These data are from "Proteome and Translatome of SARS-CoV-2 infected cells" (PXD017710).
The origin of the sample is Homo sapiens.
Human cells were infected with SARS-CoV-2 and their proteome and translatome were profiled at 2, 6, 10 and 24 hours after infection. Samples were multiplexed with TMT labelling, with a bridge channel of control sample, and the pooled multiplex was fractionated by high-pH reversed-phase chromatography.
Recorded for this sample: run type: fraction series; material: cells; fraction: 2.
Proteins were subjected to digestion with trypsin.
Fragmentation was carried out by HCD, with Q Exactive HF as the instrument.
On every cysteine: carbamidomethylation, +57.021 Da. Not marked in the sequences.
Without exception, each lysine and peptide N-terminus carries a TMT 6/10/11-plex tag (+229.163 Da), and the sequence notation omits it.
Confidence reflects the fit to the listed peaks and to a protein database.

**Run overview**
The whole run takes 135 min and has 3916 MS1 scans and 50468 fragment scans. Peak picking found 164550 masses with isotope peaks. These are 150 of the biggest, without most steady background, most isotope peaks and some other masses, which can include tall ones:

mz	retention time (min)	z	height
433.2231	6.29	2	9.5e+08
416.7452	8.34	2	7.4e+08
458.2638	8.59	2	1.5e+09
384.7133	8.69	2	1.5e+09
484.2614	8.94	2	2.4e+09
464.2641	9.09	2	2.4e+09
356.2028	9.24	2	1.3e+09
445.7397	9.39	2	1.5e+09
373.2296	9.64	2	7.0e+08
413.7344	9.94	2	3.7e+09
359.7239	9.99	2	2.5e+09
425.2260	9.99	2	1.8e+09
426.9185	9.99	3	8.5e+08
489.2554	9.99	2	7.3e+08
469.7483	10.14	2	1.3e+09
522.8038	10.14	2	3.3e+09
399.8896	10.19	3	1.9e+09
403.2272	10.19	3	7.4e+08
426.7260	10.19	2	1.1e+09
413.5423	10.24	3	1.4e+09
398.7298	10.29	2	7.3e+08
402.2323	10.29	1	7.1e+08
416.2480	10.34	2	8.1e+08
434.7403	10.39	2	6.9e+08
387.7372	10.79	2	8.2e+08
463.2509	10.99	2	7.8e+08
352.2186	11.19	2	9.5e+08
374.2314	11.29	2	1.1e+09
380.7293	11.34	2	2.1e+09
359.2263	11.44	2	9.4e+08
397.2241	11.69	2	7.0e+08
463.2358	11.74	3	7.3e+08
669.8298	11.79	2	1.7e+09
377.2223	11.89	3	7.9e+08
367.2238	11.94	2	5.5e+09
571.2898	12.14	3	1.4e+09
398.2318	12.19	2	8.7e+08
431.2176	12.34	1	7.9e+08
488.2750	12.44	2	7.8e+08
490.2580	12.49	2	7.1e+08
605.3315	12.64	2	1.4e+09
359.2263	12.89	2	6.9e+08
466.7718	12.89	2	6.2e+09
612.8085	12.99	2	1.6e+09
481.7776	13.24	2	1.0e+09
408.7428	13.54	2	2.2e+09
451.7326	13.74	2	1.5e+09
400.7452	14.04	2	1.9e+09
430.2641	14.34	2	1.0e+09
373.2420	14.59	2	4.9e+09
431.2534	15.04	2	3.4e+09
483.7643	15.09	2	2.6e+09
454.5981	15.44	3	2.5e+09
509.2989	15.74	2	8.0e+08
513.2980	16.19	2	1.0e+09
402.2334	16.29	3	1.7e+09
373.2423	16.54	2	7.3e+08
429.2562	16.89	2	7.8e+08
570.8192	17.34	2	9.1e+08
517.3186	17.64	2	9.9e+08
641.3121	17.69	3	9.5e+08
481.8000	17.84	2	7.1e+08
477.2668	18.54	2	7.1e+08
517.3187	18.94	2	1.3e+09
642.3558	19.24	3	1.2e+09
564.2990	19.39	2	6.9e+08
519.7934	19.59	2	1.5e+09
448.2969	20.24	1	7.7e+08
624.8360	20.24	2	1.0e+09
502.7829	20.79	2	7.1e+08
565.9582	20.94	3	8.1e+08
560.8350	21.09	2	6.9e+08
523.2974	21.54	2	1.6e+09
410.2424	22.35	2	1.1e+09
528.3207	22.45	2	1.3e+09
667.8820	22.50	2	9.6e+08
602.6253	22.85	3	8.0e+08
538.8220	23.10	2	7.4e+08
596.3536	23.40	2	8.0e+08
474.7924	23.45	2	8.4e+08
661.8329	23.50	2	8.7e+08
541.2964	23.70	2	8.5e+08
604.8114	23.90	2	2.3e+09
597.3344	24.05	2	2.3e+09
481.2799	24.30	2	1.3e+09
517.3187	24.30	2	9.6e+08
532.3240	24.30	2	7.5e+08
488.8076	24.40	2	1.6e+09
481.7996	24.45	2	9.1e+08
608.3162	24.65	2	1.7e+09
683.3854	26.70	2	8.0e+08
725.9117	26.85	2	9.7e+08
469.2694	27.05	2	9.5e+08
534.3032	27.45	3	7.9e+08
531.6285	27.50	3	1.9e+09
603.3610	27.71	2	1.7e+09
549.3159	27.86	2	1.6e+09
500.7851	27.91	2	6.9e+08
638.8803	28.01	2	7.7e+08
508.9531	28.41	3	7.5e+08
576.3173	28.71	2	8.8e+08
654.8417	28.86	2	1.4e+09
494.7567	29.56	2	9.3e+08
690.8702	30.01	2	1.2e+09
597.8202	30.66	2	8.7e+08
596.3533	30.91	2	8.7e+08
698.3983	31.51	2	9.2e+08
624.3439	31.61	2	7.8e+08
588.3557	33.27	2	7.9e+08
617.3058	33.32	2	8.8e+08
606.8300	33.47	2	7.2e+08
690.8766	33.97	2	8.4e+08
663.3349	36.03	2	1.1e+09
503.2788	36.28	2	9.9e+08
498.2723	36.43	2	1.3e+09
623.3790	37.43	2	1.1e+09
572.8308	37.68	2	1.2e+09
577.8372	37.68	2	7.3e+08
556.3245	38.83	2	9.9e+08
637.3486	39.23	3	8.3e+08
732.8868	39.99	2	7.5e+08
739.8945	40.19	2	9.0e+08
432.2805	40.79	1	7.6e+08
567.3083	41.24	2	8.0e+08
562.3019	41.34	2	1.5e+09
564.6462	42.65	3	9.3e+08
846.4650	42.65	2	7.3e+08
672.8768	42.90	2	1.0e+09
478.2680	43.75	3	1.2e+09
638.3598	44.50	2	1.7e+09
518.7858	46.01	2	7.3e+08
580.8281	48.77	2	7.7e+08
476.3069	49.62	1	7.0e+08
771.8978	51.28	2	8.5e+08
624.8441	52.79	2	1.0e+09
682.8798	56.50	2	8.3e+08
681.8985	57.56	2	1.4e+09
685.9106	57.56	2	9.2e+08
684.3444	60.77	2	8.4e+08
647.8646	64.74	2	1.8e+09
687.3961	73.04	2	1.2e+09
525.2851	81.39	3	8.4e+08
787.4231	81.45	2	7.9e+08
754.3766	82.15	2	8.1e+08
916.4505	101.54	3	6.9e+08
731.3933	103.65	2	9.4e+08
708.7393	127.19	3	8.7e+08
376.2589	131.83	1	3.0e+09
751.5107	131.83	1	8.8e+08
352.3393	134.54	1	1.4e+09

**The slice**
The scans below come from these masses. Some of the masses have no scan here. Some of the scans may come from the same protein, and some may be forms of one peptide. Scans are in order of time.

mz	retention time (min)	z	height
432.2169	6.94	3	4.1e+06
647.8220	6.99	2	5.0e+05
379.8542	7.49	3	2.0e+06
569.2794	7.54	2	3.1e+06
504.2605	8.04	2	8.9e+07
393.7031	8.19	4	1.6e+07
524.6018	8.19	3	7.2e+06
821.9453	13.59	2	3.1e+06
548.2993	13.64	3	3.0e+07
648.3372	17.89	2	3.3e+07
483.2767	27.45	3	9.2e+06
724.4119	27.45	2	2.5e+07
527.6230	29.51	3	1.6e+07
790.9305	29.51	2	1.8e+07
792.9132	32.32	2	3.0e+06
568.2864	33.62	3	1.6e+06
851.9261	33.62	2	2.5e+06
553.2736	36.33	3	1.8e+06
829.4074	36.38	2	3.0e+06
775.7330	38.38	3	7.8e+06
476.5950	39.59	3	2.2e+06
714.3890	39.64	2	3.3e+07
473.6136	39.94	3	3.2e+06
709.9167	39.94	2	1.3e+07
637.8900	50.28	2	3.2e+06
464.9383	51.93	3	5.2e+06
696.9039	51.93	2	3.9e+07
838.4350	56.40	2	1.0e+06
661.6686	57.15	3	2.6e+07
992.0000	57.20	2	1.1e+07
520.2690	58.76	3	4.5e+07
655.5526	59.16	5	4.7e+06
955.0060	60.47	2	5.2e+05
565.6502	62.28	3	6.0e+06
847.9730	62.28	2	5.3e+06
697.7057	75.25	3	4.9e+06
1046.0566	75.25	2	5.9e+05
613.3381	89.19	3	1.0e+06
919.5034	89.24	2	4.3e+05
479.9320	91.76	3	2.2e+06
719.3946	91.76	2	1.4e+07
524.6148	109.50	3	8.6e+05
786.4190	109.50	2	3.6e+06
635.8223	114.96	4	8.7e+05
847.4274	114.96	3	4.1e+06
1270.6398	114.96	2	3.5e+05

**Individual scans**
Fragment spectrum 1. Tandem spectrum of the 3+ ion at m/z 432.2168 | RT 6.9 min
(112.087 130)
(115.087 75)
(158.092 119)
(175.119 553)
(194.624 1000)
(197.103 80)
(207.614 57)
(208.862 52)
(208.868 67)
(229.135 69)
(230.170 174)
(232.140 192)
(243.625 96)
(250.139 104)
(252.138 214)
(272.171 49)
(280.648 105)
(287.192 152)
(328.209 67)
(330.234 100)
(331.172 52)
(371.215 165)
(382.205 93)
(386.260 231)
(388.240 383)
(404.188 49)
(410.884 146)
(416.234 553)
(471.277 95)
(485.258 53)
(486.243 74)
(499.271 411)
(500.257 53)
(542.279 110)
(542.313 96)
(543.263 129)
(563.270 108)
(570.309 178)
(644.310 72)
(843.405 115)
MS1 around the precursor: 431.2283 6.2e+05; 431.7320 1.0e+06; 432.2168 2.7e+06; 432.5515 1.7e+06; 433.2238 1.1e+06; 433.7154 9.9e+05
Interpretation: GEM(ox)ATGN(deam)GRR, 0.99
From: Prefoldin subunit 3 (VBP1, P61758)
Matched peaks:
175.12: y1
388.24: y3
194.62: y3(2+)
252.14: y4(2+)
280.65: y5(2+)
331.17: y6(2+)
287.19: b1
416.23: b2
563.27: b3
158.09: y1-NH3
371.22: y3-NH3
485.26: y4-H2O
486.24: y4-NH3
243.63: y4-NH3(2+)
543.26: y5-NH3
644.31: y6-NH3
499.27: b3-CH4SO
570.31: b4-CH4SO
843.41: b7-CH4SO
410.88: prec-CH4SO(3+)
112.09: immonium R-NH3
230.17: intact tag

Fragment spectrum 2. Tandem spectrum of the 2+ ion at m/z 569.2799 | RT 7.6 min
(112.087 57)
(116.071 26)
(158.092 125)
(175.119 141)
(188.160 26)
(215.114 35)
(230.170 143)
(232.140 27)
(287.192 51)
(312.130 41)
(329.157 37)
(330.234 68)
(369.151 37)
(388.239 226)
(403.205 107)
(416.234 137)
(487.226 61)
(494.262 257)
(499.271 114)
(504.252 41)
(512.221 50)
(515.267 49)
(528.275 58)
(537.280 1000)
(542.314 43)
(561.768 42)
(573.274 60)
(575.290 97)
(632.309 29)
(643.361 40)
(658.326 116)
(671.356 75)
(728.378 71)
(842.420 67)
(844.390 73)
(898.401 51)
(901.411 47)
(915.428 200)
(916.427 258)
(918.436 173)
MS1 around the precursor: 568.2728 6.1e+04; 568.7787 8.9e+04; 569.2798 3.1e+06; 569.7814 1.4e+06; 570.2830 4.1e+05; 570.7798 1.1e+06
Against scan 1, the neutral mass is about 157.08 Da lighter. The peaks in common include scan 1's b1, b2 and y1.
Interpretation: GEM(ox)ATGNGR, 0.99
From: Prefoldin subunit 3 (VBP1, P61758)
Matched peaks:
175.12: y1
232.14: y2
403.21: y4
504.25: y5
575.29: y6
287.19: b1
416.23: b2
158.09: y1-NH3
215.11: y2-NH3
329.16: y3-NH3
487.23: y5-NH3
658.33: y7-CH4SO
499.27: b3-CH4SO
671.36: b5-CH4SO
728.38: b6-CH4SO
842.42: b7-CH4SO
388.24: a2
537.28: prec-CH4SO(2+)
112.09: immonium R-NH3
230.17: intact tag

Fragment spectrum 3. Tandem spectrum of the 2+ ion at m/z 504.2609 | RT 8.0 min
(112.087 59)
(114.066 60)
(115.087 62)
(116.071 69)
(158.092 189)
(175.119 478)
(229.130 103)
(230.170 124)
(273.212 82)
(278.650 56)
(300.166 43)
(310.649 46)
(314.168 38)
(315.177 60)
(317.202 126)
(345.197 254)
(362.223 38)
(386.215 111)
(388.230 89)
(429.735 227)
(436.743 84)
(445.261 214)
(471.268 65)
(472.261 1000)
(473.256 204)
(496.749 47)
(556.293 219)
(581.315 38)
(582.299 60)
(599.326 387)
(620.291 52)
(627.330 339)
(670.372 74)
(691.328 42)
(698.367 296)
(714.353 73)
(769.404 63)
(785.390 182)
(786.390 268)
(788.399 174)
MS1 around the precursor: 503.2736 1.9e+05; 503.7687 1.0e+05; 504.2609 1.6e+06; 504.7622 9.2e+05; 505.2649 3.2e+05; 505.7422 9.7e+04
Interpretation: DQM(ox)AAAR, 0.99
From: Catenin alpha-1 (CTNNA1, P35221)
Matched peaks:
175.12: y1
388.23: y4
345.20: b1
473.26: b2
620.29: b3
691.33: b4
158.09: y1-NH3
229.13: y2-NH3
300.17: y3-NH3
471.27: y5-CH4SO
599.33: y6-CH4SO
556.29: b3-CH4SO
627.33: b4-CH4SO
698.37: b5-CH4SO
769.40: b6-CH4SO
317.20: a1
445.26: a2
472.26: prec-CH4SO(2+)
112.09: immonium R-NH3
230.17: intact tag

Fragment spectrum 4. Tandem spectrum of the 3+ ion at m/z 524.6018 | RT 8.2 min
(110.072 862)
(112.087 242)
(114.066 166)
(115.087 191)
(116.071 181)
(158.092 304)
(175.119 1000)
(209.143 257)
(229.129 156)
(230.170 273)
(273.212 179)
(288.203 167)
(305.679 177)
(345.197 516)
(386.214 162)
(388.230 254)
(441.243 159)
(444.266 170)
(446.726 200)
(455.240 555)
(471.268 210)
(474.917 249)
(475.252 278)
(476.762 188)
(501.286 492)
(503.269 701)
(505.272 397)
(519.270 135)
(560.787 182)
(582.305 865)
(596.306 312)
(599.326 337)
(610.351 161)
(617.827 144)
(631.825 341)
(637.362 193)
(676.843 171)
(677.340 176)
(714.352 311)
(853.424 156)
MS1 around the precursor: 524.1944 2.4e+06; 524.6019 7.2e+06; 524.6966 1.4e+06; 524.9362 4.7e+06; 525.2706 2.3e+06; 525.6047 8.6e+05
Against scan 3, the neutral mass is about 564.28 Da heavier. The peaks in common include scan 3's b1, y1 and y4.
Interpretation: DVGHRDQM(ox)AAAR, 0.99
From: Catenin alpha-1 (CTNNA1, P35221)
Matched peaks:
175.12: y1
388.23: y4
345.20: b1
444.27: b2
501.29: b3
455.24: b6(2+)
519.27: b7(2+)
158.09: y1-NH3
229.13: y2-NH3
471.27: y5-CH4SO
599.33: y6-CH4SO
714.35: y7-CH4SO
446.73: b6-NH3(2+)
503.27: prec-CH4SO(3+)
110.07: immonium H
112.09: immonium R-NH3
230.17: intact tag

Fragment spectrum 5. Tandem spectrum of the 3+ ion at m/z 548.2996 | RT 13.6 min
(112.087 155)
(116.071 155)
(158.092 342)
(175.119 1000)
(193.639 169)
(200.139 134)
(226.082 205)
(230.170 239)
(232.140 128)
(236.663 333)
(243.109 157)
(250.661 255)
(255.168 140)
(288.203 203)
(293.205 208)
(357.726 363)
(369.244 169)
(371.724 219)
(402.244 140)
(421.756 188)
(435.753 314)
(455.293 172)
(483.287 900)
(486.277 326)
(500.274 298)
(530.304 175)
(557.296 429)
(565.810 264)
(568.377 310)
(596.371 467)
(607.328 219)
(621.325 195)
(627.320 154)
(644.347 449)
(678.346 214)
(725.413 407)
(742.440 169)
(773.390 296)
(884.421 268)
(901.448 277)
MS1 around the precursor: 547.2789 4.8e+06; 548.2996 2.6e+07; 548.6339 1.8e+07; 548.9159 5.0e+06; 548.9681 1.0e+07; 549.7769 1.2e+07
Interpretation: RNLEQENQNLR, 0.99
From: Protein POF1B (POF1B, Q8WVV4)
Matched peaks:
175.12: y1
288.20: y2
402.24: y3
530.30: y4
644.35: y5
773.39: y6
901.45: y7
193.64: b1(2+)
250.66: b2(2+)
742.44: b4
371.72: b4(2+)
435.75: b5(2+)
500.27: b6(2+)
557.30: b7(2+)
621.33: b8(2+)
678.35: b9(2+)
158.09: y1-NH3
627.32: y5-NH3
884.42: y7-NH3
483.29: b2-NH3
596.37: b3-NH3
725.41: b4-NH3
243.11: internal NQ
112.09: immonium R-NH3
230.17: intact tag

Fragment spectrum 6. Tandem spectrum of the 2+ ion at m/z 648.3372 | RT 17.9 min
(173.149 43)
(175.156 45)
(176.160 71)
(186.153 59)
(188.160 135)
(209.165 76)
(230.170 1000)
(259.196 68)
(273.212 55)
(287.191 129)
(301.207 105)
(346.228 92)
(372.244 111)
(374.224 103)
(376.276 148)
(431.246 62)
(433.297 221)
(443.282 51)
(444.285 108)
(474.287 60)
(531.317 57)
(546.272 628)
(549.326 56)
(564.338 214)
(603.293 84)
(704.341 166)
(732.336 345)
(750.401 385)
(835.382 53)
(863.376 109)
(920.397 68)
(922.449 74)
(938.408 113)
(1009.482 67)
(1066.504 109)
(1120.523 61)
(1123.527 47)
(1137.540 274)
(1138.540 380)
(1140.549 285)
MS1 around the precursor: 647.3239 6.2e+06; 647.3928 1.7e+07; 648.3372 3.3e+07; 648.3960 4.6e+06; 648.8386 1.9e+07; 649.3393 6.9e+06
Interpretation: GSGDGEMGK, 0.99
From: GDP-mannose 4,6 dehydratase (GMDS, O60547)
Matched peaks:
376.28: y1
433.30: y2
564.34: y3
750.40: y5
922.45: y7
1009.48: y8
287.19: b1
374.22: b2
431.25: b3
546.27: b4
603.29: b5
732.34: b6
863.38: b7
920.40: b8
259.20: a1
346.23: a2
704.34: a6
835.38: a7
230.17: intact tag

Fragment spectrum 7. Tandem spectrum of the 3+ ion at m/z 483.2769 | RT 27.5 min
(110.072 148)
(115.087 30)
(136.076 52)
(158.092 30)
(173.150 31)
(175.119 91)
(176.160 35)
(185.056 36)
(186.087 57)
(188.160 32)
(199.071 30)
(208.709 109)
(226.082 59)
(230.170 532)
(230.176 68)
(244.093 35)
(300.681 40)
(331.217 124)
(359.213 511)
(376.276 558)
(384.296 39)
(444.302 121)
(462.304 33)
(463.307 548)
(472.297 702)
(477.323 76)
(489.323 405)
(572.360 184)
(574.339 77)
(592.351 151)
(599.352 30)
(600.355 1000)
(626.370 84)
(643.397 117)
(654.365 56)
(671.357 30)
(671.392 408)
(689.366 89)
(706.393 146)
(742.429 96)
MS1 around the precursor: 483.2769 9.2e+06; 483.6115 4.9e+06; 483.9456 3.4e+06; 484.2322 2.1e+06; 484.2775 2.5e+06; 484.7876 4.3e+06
Interpretation: ELQAANESK, 0.99
From: Switch-associated protein 70 (SWAP70, Q9UH65)
Matched peaks:
376.28: y1
463.31: y2
592.35: y3
706.39: y4
359.21: b1
472.30: b2
600.36: b3
671.39: b4
742.43: b5
574.34: y3-H2O
689.37: y4-NH3
654.37: b4-NH3
331.22: a1
444.30: a2
572.36: a3
643.40: a4
158.09: internal AN-CO
186.09: internal AN
226.08: internal NE-H2O
244.09: internal NE
230.17: intact tag

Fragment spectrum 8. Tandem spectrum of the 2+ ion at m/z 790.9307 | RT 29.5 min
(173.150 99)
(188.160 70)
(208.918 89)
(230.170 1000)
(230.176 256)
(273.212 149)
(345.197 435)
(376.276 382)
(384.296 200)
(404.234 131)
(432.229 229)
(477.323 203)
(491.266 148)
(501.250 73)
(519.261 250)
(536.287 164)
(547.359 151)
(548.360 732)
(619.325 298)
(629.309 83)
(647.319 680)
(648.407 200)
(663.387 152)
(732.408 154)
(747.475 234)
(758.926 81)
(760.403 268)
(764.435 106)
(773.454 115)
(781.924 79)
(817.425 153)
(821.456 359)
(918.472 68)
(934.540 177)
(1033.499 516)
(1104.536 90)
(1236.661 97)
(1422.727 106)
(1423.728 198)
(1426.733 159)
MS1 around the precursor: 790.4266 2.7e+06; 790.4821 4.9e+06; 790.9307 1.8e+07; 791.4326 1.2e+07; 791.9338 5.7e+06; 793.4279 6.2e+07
Interpretation: DSSQLGTDATK, 0.99
From: Band 4.1-like protein 2 (EPB41L2, O43491)
Matched peaks:
376.28: y1
477.32: y2
548.36: y3
663.39: y4
764.44: y5
821.46: y6
934.54: y7
1236.66: y10
345.20: b1
432.23: b2
519.26: b3
647.32: b4
760.40: b5
817.43: b6
918.47: b7
1033.50: b8
1104.54: b9
501.25: b3-H2O
629.31: b4-H2O
404.23: a2
491.27: a3
619.33: a4
732.41: a5
781.92: prec-H2O(2+)
230.17: intact tag

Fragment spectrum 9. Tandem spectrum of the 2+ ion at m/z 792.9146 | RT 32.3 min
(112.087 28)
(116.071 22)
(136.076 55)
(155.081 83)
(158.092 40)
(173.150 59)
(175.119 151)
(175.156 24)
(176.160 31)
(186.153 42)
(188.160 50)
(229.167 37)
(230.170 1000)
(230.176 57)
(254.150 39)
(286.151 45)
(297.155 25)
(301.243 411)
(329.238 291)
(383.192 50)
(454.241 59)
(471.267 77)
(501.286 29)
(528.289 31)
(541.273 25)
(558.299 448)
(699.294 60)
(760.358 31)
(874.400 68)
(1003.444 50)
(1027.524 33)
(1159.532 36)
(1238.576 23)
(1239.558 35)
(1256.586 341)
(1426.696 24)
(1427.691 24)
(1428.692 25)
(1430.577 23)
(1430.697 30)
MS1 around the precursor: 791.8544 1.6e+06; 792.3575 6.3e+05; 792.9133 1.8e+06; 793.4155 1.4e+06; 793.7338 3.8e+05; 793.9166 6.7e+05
Interpretation: VPGVENSDSPAQR, 0.99
From: Protein phosphatase 1 regulatory subunit 12C (PPP1R12C, Q9BZL4)
Matched peaks:
175.12: y1
471.27: y4
558.30: y5
760.36: y7
874.40: y8
1003.44: y9
1159.53: y11
1256.59: y12
329.24: b1
1027.52: b8
158.09: y1-NH3
286.15: y2-NH3
454.24: y4-NH3
541.27: y5-NH3
1238.58: y12-H2O
1239.56: y12-NH3
301.24: a1
155.08: internal PG
254.15: internal PGV
297.16: internal PAQ
383.19: internal PGVE
112.09: immonium R-NH3
230.17: intact tag

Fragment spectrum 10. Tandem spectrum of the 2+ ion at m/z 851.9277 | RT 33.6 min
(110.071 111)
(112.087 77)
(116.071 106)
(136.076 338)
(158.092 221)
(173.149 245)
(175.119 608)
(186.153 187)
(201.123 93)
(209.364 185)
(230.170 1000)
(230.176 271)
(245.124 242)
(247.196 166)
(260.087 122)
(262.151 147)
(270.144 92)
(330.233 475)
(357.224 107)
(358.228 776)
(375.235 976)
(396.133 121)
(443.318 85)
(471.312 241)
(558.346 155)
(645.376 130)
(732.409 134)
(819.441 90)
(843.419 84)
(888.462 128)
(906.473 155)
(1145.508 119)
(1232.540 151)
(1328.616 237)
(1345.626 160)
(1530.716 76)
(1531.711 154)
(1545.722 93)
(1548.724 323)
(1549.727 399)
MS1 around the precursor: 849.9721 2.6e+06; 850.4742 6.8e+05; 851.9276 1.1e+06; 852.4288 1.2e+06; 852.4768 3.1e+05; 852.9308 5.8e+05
Interpretation: QLSSSSSYSGDISR, 0.99
From: Multidrug resistance-associated protein 1 (ABCC1, P33527)
Matched peaks:
175.12: y1
262.15: y2
375.24: y3
1145.51: y11
1232.54: y12
1345.63: y13
358.23: b1
471.31: b2
558.35: b3
645.38: b4
732.41: b5
819.44: b6
906.47: b7
1328.62: b11
158.09: y1-NH3
245.12: y2-NH3
357.22: y3-H2O
888.46: b7-H2O
330.23: a1
443.32: a2
843.42: prec-NH3(2+)
201.12: internal LS
260.09: internal SGD
112.09: immonium R-NH3
136.08: immonium Y
230.17: intact tag

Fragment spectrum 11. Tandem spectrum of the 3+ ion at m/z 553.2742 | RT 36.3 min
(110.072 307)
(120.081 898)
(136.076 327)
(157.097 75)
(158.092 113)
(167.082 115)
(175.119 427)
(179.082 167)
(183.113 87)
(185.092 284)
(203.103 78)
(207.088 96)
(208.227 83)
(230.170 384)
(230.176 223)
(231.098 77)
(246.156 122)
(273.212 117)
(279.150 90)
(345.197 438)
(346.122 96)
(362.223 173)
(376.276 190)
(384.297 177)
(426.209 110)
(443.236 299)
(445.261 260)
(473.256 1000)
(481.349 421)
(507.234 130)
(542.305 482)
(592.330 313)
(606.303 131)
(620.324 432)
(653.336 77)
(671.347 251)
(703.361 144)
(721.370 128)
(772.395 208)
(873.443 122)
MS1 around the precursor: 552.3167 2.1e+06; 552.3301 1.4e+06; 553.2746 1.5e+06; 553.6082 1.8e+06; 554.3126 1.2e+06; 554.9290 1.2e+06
Interpretation: DQFTTTEVNM(ox)AR, 0.99
From: Prefoldin subunit 3 (VBP1, P61758)
Matched peaks:
175.12: y1
246.16: y2
507.23: y4
606.30: y5
345.20: b1
473.26: b2
620.32: b3
721.37: b4
158.09: y1-NH3
443.24: y4-CH4SO
542.31: y5-CH4SO
671.35: y6-CH4SO
772.40: y7-CH4SO
873.44: y8-CH4SO
703.36: b4-H2O
445.26: a2
592.33: a3
185.09: internal TT-H2O
203.10: internal TT
231.10: internal TE
120.08: immonium F
230.17: intact tag

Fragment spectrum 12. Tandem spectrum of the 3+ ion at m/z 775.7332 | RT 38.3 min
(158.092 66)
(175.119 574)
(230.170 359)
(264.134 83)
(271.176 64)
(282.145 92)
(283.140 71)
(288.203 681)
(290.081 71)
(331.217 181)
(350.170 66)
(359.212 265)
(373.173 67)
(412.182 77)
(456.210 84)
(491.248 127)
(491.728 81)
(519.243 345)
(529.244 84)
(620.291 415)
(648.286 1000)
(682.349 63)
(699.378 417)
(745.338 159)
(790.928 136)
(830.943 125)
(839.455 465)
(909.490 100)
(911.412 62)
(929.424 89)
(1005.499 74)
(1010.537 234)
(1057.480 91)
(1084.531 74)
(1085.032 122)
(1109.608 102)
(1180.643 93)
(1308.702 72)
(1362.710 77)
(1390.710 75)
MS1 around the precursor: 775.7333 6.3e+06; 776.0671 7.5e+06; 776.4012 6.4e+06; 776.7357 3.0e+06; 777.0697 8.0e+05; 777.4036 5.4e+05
Interpretation: ECEPPSAGAAVTARPGQEIR, 0.90
From: Endoplasmic reticulum junction formation protein lunapark (LNPK, Q9C0E8)
Matched peaks:
175.12: y1
288.20: y2
699.38: y6
790.93: y16(2+)
839.46: y17(2+)
359.21: b1
519.24: b2
648.29: b3
745.34: b4
929.42: b6
1057.48: b8
158.09: y1-NH3
271.18: y2-NH3
682.35: y6-NH3
909.49: y8-NH3
1010.54: y9-NH3
1109.61: y10-NH3
1180.64: y11-NH3
1308.70: y13-NH3
830.94: y17-NH3(2+)
911.41: b6-H2O
331.22: a1
491.25: a2
620.29: a3
264.13: internal PPS-H2O
282.15: internal PPS
283.14: internal PGQ
290.08: internal CE
412.18: internal PGQE
230.17: intact tag

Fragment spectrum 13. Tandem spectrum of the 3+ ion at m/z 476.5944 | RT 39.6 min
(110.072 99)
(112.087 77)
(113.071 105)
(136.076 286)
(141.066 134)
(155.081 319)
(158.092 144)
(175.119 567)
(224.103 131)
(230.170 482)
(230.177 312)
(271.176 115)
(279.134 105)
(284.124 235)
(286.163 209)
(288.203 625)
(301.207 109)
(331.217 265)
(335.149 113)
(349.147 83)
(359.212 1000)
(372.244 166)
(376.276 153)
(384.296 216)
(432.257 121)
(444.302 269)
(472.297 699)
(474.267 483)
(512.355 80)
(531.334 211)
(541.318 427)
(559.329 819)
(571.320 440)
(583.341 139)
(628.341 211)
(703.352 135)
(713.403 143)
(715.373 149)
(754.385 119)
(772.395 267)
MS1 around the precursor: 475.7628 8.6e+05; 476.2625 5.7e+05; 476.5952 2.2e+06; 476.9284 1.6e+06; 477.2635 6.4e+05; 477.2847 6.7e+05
Interpretation: EISPGSGPGEIR, 0.99
From: Band 4.1-like protein 2 (EPB41L2, O43491)
Matched peaks:
175.12: y1
288.20: y2
474.27: y4
571.32: y5
286.16: y5(2+)
628.34: y6
715.37: y7
772.40: y8
359.21: b1
472.30: b2
559.33: b3
713.40: b5
158.09: y1-NH3
271.18: y2-NH3
754.39: y8-H2O
541.32: b3-H2O
331.22: a1
444.30: a2
531.33: a3
155.08: internal PG
284.12: internal PGE
112.09: immonium R-NH3
230.17: intact tag

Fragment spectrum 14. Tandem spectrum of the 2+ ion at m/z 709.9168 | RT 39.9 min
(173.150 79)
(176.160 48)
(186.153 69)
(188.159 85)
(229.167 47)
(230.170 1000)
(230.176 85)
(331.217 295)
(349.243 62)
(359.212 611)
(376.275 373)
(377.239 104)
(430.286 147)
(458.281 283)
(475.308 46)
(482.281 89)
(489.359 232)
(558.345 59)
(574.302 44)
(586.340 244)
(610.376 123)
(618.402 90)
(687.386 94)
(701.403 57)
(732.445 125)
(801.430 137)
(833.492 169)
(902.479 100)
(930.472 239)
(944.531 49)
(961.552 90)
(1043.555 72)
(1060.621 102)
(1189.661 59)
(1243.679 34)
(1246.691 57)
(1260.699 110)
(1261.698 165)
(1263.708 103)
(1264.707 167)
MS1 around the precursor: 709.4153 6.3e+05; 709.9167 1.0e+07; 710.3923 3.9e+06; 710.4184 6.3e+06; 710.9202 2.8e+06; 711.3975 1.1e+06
Interpretation: EVQTNELK, 0.99
From: Band 4.1-like protein 2 (EPB41L2, O43491)
Matched peaks:
376.28: y1
489.36: y2
618.40: y3
732.45: y4
833.49: y5
961.55: y6
1060.62: y7
359.21: b1
458.28: b2
586.34: b3
687.39: b4
801.43: b5
930.47: b6
1043.56: b7
944.53: y6-NH3
331.22: a1
430.29: a2
558.35: a3
902.48: a6
701.40: prec-NH3(2+)
230.17: intact tag

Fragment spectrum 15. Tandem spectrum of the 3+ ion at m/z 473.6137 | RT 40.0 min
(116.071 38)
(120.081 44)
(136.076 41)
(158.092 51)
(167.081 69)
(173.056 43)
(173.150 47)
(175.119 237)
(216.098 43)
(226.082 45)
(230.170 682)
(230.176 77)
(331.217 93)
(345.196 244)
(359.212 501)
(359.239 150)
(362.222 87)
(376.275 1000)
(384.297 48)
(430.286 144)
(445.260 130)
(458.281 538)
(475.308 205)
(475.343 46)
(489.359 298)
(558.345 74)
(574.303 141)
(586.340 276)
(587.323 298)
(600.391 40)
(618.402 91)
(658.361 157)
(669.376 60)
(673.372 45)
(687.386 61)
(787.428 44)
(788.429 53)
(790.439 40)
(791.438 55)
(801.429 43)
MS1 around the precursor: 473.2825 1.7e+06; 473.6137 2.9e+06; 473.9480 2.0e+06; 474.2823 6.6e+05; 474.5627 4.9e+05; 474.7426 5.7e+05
The same neutral mass as scan 14, at another charge and at about the same time. Shared peaks include that scan's b1, b2, b3, b4, b5, y1, y2 and y3.
Interpretation: EVQTNELK, 0.99
From: Band 4.1-like protein 2 (EPB41L2, O43491)
Matched peaks:
376.28: y1
489.36: y2
618.40: y3
359.21: b1
458.28: b2
586.34: b3
687.39: b4
801.43: b5
600.39: y3-H2O
669.38: b4-H2O
331.22: a1
430.29: a2
558.35: a3
216.10: internal TN
230.17: intact tag

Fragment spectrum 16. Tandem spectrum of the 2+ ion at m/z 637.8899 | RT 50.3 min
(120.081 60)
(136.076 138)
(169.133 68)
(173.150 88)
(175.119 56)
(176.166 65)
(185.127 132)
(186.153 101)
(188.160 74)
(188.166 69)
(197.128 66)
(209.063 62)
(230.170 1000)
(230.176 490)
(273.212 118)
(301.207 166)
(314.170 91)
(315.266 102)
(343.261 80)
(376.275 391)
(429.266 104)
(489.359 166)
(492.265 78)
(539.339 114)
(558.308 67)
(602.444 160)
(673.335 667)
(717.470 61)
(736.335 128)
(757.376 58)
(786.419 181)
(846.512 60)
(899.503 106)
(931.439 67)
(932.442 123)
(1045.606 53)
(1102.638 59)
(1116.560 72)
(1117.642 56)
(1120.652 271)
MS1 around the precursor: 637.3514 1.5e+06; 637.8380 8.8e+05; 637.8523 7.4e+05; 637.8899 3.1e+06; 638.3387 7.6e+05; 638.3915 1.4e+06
Interpretation: AQEDILK, 0.99
From: Band 4.1-like protein 2 (EPB41L2, O43491)
Matched peaks:
376.28: y1
489.36: y2
602.44: y3
717.47: y4
846.51: y5
301.21: b1
429.27: b2
558.31: b3
673.34: b4
786.42: b5
899.50: b6
273.21: a1
230.17: intact tag

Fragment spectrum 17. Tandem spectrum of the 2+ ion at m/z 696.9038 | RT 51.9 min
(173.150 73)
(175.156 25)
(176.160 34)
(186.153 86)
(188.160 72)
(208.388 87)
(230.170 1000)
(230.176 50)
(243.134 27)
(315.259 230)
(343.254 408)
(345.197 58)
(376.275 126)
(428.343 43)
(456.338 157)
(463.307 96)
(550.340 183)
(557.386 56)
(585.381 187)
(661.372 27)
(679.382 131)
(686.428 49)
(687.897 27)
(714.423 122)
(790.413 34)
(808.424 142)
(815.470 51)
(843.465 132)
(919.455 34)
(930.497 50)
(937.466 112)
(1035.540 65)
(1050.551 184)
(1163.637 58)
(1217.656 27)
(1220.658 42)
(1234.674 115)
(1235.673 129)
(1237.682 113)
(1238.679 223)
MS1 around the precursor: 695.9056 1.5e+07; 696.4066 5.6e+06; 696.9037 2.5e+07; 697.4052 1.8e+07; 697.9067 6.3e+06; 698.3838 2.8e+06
Interpretation: LLEEESSK, 0.99
From: Switch-associated protein 70 (SWAP70, Q9UH65)
Matched peaks:
376.28: y1
463.31: y2
550.34: y3
679.38: y4
808.42: y5
937.47: y6
1050.55: y7
343.25: b1
456.34: b2
585.38: b3
714.42: b4
843.47: b5
930.50: b6
661.37: y4-H2O
790.41: y5-H2O
919.46: y6-H2O
315.26: a1
428.34: a2
557.39: a3
686.43: a4
815.47: a5
687.90: prec-H2O(2+)
243.13: internal LE
230.17: intact tag

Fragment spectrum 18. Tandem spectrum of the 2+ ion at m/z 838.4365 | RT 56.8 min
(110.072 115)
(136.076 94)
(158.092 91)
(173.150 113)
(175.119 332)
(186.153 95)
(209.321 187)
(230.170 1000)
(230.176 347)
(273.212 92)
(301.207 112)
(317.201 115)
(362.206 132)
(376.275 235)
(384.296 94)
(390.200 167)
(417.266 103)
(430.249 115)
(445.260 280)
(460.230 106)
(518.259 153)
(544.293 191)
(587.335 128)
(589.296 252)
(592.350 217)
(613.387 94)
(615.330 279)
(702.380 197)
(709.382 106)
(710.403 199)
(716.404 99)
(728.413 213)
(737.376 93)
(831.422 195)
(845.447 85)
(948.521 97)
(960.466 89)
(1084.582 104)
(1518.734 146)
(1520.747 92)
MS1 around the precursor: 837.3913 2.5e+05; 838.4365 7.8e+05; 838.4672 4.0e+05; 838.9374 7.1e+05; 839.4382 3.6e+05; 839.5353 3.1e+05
Interpretation: CQALEENNLSLR, 0.99
From: Protein POF1B (POF1B, Q8WVV4)
Matched peaks:
175.12: y1
716.40: y6
845.45: y7
544.29: y9(2+)
390.20: b1
518.26: b2
589.30: b3
702.38: b4
831.42: b5
960.47: b6
158.09: y1-NH3
362.21: a1
230.17: intact tag

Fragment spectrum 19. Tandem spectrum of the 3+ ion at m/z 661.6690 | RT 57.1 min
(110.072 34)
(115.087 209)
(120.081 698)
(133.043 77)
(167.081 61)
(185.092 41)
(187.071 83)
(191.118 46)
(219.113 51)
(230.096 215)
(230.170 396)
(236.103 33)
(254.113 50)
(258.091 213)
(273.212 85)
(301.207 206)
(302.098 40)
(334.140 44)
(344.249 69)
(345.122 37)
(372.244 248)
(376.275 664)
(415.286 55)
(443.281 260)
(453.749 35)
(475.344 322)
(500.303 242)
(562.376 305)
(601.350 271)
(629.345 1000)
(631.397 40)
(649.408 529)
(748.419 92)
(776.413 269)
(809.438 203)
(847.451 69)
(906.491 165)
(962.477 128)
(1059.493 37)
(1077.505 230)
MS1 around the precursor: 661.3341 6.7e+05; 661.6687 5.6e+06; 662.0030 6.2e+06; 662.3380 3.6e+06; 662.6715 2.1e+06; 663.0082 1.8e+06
Interpretation: AAAGEFADDPCSSVK, 0.99
From: Catenin alpha-1 (CTNNA1, P35221)
Matched peaks:
376.28: y1
475.34: y2
562.38: y3
649.41: y4
809.44: y5
906.49: y6
453.75: y6(2+)
301.21: b1
372.24: b2
443.28: b3
500.30: b4
629.35: b5
776.41: b6
847.45: b7
962.48: b8
1077.51: b9
631.40: y4-H2O
1059.49: b9-H2O
273.21: a1
344.25: a2
415.29: a3
601.35: a5
748.42: a6
187.07: internal GE
191.12: internal FA-CO
219.11: internal FA
230.10: internal PC-CO
258.09: internal PC
302.10: internal ADD
334.14: internal GEF
345.12: internal PCS
120.08: immonium F
133.04: immonium C(cam)
230.17: intact tag

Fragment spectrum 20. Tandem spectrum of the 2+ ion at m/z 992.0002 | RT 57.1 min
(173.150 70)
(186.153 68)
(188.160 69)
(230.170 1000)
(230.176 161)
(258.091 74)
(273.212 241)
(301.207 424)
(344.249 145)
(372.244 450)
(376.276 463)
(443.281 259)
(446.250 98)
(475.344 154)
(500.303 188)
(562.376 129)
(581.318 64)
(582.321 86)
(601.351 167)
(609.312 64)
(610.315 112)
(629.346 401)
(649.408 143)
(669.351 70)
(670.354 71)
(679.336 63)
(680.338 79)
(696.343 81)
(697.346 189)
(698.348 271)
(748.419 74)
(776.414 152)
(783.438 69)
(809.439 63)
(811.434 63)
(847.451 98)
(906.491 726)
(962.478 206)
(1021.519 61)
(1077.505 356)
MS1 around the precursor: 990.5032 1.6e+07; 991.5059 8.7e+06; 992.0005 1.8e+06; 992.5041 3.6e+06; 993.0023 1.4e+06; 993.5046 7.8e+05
Same neutral mass as scan 19, in a different charge state and at about the same time. Recurring here: that scan's b8, b9, y1, y2, y3, y4, y5 and y6.
Interpretation: AAAGEFADDPCSSVK, 0.99
From: Catenin alpha-1 (CTNNA1, P35221)
Matched peaks:
376.28: y1
475.34: y2
562.38: y3
649.41: y4
809.44: y5
906.49: y6
1021.52: y7
301.21: b1
372.24: b2
443.28: b3
500.30: b4
629.35: b5
776.41: b6
847.45: b7
962.48: b8
1077.51: b9
273.21: a1
344.25: a2
601.35: a5
748.42: a6
258.09: internal PC
230.17: intact tag

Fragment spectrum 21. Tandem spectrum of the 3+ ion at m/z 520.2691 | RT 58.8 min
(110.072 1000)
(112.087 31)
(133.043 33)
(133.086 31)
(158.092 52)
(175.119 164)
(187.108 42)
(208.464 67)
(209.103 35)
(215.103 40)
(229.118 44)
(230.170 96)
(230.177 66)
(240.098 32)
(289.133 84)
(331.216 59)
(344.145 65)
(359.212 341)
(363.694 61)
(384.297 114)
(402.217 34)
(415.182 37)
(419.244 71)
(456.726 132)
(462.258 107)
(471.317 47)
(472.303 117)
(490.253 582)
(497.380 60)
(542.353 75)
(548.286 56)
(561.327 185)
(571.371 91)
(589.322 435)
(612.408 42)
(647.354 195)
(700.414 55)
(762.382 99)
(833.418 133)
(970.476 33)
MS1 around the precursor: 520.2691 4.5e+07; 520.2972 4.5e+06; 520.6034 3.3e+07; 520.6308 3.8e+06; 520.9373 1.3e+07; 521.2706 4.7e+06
Interpretation: EMVHADVELMR, 0.99
From: GDP-mannose 4,6 dehydratase (GMDS, O60547)
Matched peaks:
175.12: y1
419.24: y3
548.29: y4
647.35: y5
762.38: y6
833.42: y7
970.48: y8
359.21: b1
490.25: b2
589.32: b3
363.69: b4(2+)
456.73: b6(2+)
158.09: y1-NH3
289.13: y2-NH3
402.22: y3-NH3
331.22: a1
462.26: a2
561.33: a3
187.11: internal DV-CO
209.10: internal HA
215.10: internal DV
229.12: internal VE
344.15: internal DVE
415.18: internal ADVE
110.07: immonium H
112.09: immonium R-NH3
230.17: intact tag

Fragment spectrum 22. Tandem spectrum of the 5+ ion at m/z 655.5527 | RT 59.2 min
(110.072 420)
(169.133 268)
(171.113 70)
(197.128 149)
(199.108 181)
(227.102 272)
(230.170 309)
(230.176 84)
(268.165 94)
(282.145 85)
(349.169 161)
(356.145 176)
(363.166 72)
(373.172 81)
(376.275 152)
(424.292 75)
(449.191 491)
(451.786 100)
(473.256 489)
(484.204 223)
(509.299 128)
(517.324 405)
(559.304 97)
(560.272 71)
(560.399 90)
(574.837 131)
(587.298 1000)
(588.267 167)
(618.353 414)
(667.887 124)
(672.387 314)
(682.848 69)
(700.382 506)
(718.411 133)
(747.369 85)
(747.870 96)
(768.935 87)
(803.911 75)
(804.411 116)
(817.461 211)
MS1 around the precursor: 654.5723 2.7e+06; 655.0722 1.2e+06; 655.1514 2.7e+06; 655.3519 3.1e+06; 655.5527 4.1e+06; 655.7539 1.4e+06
Interpretation: AGDNIPEEQPVASTPTTVSDGENKK at M+2, 0.99
From: Thioredoxin-related transmembrane protein 2 (TMX2, Q9Y320)
Matched peaks:
376.28: y1
424.29: y3(2+)
517.32: y5(2+)
574.84: y6(2+)
618.35: y7(2+)
667.89: y8(2+)
718.41: y9(2+)
768.94: y10(2+)
817.46: y11(2+)
473.26: b3
587.30: b4
700.38: b5
559.30: a4
672.39: a5
169.13: internal PV-CO
171.11: internal VA
197.13: internal PV
199.11: internal TP
227.10: internal PE
268.17: internal PVA
356.15: internal PEE
484.20: internal PEEQ
230.17: intact tag

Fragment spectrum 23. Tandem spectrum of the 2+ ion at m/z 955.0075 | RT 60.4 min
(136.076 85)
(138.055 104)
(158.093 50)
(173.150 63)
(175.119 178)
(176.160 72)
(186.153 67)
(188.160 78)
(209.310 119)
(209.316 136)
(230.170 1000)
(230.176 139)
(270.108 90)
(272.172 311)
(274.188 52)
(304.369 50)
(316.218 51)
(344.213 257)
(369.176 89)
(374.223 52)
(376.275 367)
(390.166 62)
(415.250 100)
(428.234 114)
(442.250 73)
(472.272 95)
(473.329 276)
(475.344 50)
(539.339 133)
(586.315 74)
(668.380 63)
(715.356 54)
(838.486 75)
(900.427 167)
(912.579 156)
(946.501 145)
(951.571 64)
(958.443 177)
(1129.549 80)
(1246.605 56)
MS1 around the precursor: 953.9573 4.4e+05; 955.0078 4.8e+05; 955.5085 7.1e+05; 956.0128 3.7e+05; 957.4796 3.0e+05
Interpretation: NAGNEQDLGIQ(deam)YK, 0.99
From: Catenin alpha-1 (CTNNA1, P35221)
Matched peaks:
376.28: y1
539.34: y2
668.38: y3
838.49: y5
951.57: y6
344.21: b1
415.25: b2
472.27: b3
586.32: b4
715.36: b5
958.44: b7
316.22: a1
946.50: prec-NH3(2+)
136.08: immonium Y
230.17: intact tag

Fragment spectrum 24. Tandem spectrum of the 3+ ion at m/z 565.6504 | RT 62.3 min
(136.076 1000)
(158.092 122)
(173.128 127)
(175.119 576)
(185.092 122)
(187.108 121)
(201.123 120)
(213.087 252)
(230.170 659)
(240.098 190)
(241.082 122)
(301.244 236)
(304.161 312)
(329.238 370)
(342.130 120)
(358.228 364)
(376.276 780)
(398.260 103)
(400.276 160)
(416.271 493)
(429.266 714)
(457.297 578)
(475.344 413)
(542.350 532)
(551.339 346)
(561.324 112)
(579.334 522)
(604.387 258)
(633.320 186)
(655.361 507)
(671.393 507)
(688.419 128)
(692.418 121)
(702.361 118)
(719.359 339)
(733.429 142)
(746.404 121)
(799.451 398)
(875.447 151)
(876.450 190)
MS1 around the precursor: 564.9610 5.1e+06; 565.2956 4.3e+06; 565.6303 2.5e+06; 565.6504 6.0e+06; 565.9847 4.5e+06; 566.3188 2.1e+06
Interpretation: QALEQYEEVK, 0.99
From: Switch-associated protein 70 (SWAP70, Q9UH65)
Matched peaks:
376.28: y1
475.34: y2
604.39: y3
733.43: y4
358.23: b1
429.27: b2
542.35: b3
671.39: b4
799.45: b5
136.08: immonium Y
230.17: intact tag
Probably mixed in: VAGM(ox)DVELTVEER [z=3] - y1 175.12, y2 304.16, b2 400.28, b3 457.30, y5 633.32, b5 719.36, y6 746.40, y7 875.45

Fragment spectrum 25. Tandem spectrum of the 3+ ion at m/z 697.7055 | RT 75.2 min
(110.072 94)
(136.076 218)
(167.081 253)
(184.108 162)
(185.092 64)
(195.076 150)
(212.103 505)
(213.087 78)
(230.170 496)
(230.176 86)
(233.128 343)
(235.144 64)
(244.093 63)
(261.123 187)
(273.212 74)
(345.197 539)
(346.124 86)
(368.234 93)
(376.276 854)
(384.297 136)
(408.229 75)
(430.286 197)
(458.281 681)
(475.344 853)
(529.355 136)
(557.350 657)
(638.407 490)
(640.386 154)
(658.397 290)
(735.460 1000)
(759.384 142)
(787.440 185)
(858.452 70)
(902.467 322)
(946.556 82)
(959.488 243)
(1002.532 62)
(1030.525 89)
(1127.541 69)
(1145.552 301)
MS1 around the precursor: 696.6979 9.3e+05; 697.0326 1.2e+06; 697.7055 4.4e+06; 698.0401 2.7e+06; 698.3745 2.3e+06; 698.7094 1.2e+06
Interpretation: DLVTEDGADPNPYVK, 0.99
From: Phosphatidylinositol 4-phosphate 3-kinase C2 domain-containing subunit alpha (PIK3C2A, O00443)
Matched peaks:
376.28: y1
475.34: y2
638.41: y3
735.46: y4
368.23: y4(2+)
946.56: y6
345.20: b1
458.28: b2
557.35: b3
658.40: b4
787.44: b5
902.47: b6
959.49: b7
1030.53: b8
1145.55: b9
640.39: b4-H2O
1127.54: b9-H2O
430.29: a2
529.36: a3
1002.53: a8
184.11: internal PN-CO
185.09: internal DP-CO
212.10: internal PN
213.09: internal DP
233.13: internal PY-CO
244.09: internal DGA
261.12: internal PY
346.12: internal TED
136.08: immonium Y
230.17: intact tag

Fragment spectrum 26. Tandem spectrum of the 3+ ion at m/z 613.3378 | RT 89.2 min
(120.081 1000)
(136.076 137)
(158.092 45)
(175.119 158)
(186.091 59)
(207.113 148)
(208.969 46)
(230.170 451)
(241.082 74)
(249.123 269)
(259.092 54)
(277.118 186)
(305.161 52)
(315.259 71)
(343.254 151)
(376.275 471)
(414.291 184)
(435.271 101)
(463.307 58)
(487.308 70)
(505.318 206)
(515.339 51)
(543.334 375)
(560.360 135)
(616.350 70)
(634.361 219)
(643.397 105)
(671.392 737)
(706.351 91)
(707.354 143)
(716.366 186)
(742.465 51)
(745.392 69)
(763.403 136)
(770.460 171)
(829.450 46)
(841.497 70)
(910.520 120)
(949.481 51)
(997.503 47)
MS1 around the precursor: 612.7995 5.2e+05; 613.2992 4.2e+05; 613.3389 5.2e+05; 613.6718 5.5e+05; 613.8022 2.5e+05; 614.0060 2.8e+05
Interpretation: IAEQVASFQ(deam)EEK, 0.99
From: Catenin alpha-1 (CTNNA1, P35221)
Matched peaks:
376.28: y1
505.32: y2
634.36: y3
763.40: y4
997.50: y6
343.25: b1
414.29: b2
543.33: b3
671.39: b4
770.46: b5
841.50: b6
487.31: y2-H2O
616.35: y3-H2O
745.39: y4-H2O
910.52: b7-H2O
315.26: a1
515.34: a3
643.40: a4
742.47: a5
241.08: internal Q(deam)E-H2O
249.12: internal FQ(deam)-CO
259.09: internal Q(deam)E
277.12: internal FQ(deam)
120.08: immonium F
230.17: intact tag

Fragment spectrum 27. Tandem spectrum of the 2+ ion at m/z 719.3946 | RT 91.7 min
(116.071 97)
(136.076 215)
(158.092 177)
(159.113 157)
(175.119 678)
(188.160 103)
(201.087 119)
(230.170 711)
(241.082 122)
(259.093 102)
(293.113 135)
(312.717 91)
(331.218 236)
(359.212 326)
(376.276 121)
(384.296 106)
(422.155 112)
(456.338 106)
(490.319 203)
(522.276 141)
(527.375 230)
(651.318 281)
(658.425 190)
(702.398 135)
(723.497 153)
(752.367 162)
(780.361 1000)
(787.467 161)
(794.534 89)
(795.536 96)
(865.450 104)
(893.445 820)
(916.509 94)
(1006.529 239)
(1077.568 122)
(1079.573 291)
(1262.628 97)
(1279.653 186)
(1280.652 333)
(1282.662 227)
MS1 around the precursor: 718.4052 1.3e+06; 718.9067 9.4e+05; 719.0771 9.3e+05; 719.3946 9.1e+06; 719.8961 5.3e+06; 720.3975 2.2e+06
Interpretation: EYEELLASVR, 0.99
From: Protein POF1B (POF1B, Q8WVV4)
Matched peaks:
175.12: y1
658.43: y6
787.47: y7
916.51: y8
1079.57: y9
359.21: b1
522.28: b2
651.32: b3
780.36: b4
893.45: b5
1006.53: b6
1077.57: b7
158.09: y1-NH3
331.22: a1
752.37: a4
865.45: a5
241.08: internal EE-H2O
259.09: internal EE
293.11: internal YE
422.16: internal YEE
136.08: immonium Y
230.17: intact tag

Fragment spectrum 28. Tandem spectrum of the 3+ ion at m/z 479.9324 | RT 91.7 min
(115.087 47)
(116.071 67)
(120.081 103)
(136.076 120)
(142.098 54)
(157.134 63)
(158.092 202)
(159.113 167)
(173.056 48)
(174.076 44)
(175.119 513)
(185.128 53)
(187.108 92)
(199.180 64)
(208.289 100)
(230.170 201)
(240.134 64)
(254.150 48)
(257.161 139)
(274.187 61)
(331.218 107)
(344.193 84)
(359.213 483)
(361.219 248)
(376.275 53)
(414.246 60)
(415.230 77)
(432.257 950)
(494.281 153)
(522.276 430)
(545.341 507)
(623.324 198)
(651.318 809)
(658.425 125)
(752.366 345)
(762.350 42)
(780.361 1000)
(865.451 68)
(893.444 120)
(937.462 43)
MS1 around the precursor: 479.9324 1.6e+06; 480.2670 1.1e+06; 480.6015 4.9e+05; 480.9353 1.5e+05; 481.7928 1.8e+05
Same neutral mass as scan 27, in a different charge state and at about the same time. Recurring here: scan 27's b1, b2, b3, b4, b5, y1 and y6.
Interpretation: EYEELLASVR, 0.99
From: Protein POF1B (POF1B, Q8WVV4)
Matched peaks:
175.12: y1
274.19: y2
361.22: y3
432.26: y4
545.34: y5
658.43: y6
359.21: b1
522.28: b2
651.32: b3
780.36: b4
893.44: b5
158.09: y1-NH3
257.16: y2-NH3
344.19: y3-NH3
414.25: y4-H2O
415.23: y4-NH3
762.35: b4-H2O
331.22: a1
494.28: a2
623.32: a3
752.37: a4
865.45: a5
157.13: internal LA-CO
159.11: internal SV-CO
185.13: internal LA
187.11: internal SV
136.08: immonium Y
230.17: intact tag

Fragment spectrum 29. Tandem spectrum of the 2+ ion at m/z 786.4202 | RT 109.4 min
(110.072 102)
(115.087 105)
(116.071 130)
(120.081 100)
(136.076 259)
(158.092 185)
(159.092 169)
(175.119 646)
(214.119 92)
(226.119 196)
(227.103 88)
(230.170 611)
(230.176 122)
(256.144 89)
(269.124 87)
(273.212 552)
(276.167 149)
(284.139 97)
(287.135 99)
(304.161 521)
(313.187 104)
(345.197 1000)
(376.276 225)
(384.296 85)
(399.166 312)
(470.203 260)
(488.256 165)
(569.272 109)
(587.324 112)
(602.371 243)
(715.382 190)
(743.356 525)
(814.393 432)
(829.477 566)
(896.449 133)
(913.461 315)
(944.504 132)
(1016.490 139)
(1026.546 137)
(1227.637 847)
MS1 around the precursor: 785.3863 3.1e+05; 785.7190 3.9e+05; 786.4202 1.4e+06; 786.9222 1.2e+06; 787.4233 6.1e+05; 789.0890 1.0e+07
Interpretation: DPWDAVLLEER, 0.99
From: Phosphatidylinositol 4-phosphate 3-kinase C2 domain-containing subunit alpha (PIK3C2A, O00443)
Matched peaks:
175.12: y1
304.16: y2
829.48: y7
944.50: y8
1227.64: y10
345.20: b1
743.36: b4
814.39: b5
913.46: b6
1026.55: b7
158.09: y1-NH3
287.14: y2-NH3
256.14: internal PW-CO
284.14: internal PW
399.17: internal PWD
470.20: internal PWDA
569.27: internal PWDAV
159.09: immonium W
230.17: intact tag

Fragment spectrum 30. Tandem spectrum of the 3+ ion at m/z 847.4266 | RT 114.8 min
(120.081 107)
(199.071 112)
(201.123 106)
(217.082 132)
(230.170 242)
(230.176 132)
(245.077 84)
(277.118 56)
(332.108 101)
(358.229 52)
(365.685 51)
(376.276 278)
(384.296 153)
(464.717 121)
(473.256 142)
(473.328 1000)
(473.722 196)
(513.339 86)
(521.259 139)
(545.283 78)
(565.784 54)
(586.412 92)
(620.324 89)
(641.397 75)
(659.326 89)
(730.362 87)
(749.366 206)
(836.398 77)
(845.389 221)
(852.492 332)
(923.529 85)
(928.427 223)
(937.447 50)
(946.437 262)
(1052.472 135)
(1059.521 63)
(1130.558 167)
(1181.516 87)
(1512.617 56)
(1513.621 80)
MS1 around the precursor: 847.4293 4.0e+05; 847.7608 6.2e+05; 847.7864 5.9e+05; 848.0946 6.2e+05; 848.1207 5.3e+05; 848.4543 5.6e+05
Interpretation: QDFESTDESEDIESLIPK, 0.99
From: Protein POF1B (POF1B, Q8WVV4)
Matched peaks:
376.28: y1
473.33: y2
586.41: y3
358.23: b1
473.26: b2
620.32: b3
749.37: b4
836.40: b5
937.45: b6
1052.47: b7
1181.52: b8
1512.62: b11
199.07: internal ES-H2O
201.12: internal SL
217.08: internal ES
245.08: internal DE
277.12: internal FE
332.11: internal DES
120.08: immonium F
230.17: intact tag
1513.62: b11 iso1

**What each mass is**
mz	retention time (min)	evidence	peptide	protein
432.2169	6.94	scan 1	GEM(ox)ATGN(deam)GRR	VBP1
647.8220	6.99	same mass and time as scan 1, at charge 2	GEM(ox)ATGN(deam)GRR	VBP1
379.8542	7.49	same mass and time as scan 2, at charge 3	GEM(ox)ATGNGR	VBP1
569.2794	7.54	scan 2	GEM(ox)ATGNGR	VBP1
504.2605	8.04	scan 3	DQM(ox)AAAR	CTNNA1
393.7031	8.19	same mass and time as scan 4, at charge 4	DVGHRDQM(ox)AAAR	CTNNA1
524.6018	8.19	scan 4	DVGHRDQM(ox)AAAR	CTNNA1
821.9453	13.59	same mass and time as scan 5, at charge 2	RNLEQENQNLR	POF1B
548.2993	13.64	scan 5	RNLEQENQNLR	POF1B
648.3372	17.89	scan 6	GSGDGEMGK	GMDS
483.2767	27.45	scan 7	ELQAANESK	SWAP70
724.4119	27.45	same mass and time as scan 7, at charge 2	ELQAANESK	SWAP70
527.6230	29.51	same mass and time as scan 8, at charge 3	DSSQLGTDATK	EPB41L2
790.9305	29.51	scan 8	DSSQLGTDATK	EPB41L2
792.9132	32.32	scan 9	VPGVENSDSPAQR	PPP1R12C
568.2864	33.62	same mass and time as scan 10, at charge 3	QLSSSSSYSGDISR	ABCC1
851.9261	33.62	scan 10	QLSSSSSYSGDISR	ABCC1
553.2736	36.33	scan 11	DQFTTTEVNM(ox)AR	VBP1
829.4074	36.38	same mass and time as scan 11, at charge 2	DQFTTTEVNM(ox)AR	VBP1
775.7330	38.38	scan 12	ECEPPSAGAAVTARPGQEIR	LNPK
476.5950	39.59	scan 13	EISPGSGPGEIR	EPB41L2
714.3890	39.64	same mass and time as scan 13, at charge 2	EISPGSGPGEIR	EPB41L2
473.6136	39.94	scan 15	EVQTNELK	EPB41L2
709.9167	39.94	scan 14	EVQTNELK	EPB41L2
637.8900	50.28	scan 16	AQEDILK	EPB41L2
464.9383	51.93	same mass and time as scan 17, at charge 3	LLEEESSK	SWAP70
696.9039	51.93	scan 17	LLEEESSK	SWAP70
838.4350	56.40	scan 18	CQALEENNLSLR	POF1B
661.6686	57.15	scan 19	AAAGEFADDPCSSVK	CTNNA1
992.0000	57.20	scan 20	AAAGEFADDPCSSVK	CTNNA1
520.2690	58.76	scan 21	EMVHADVELMR	GMDS
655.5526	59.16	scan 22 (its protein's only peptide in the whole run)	AGDNIPEEQPVASTPTTVSDGENKK at M+2	TMX2 (rests on one peptide)
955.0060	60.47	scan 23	NAGNEQDLGIQ(deam)YK	CTNNA1
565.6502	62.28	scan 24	QALEQYEEVK	SWAP70
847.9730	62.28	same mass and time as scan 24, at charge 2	QALEQYEEVK	SWAP70
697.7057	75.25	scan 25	DLVTEDGADPNPYVK	PIK3C2A
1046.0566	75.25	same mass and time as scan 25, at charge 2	DLVTEDGADPNPYVK	PIK3C2A
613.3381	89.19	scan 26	IAEQVASFQ(deam)EEK	CTNNA1
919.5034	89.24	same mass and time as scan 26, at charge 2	IAEQVASFQ(deam)EEK	CTNNA1
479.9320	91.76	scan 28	EYEELLASVR	POF1B
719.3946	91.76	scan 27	EYEELLASVR	POF1B
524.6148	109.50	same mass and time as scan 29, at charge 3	DPWDAVLLEER	PIK3C2A
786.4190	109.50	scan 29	DPWDAVLLEER	PIK3C2A
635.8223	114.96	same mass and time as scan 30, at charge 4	QDFESTDESEDIESLIPK	POF1B
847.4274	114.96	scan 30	QDFESTDESEDIESLIPK	POF1B
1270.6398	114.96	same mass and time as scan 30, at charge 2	QDFESTDESEDIESLIPK	POF1B

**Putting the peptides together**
- Scans 1, 2 and 11: 3 peptides of Prefoldin subunit 3 (VBP1, P61758). These scans cover residues 11-20 and 167-178 of its 197 residues.
- Scans 3, 4, 19, 20, 23 and 26: 5 peptides of Catenin alpha-1 (CTNNA1, P35221). These scans cover residues 106-120, 166-178, 200-211 and 684-695 of its 906 residues.
- Scans 5, 18, 27, 28 and 30: 4 peptides of Protein POF1B (POF1B, Q8WVV4). These scans cover residues 287-304, 372-381, 398-409 and 427-437 of its 589 residues.
- Scans 6 and 21: 2 peptides of GDP-mannose 4,6 dehydratase (GMDS, O60547). These scans cover residues 13-21 and 357-367 of its 372 residues.
- Scans 7, 17 and 24: 3 peptides of Switch-associated protein 70 (SWAP70, Q9UH65). These scans cover residues 343-351, 453-460 and 512-521 of its 585 residues.
- Scans 8, 13, 14, 15 and 16: 4 peptides of Band 4.1-like protein 2 (EPB41L2, O43491). These scans cover residues 14-24, 196-203, 637-643 and 713-724 of its 1005 residues.
- Scans 25 and 29: 2 peptides of Phosphatidylinositol 4-phosphate 3-kinase C2 domain-containing subunit alpha (PIK3C2A, O00443). These scans cover residues 302-312 and 1583-1597 of its 1686 residues.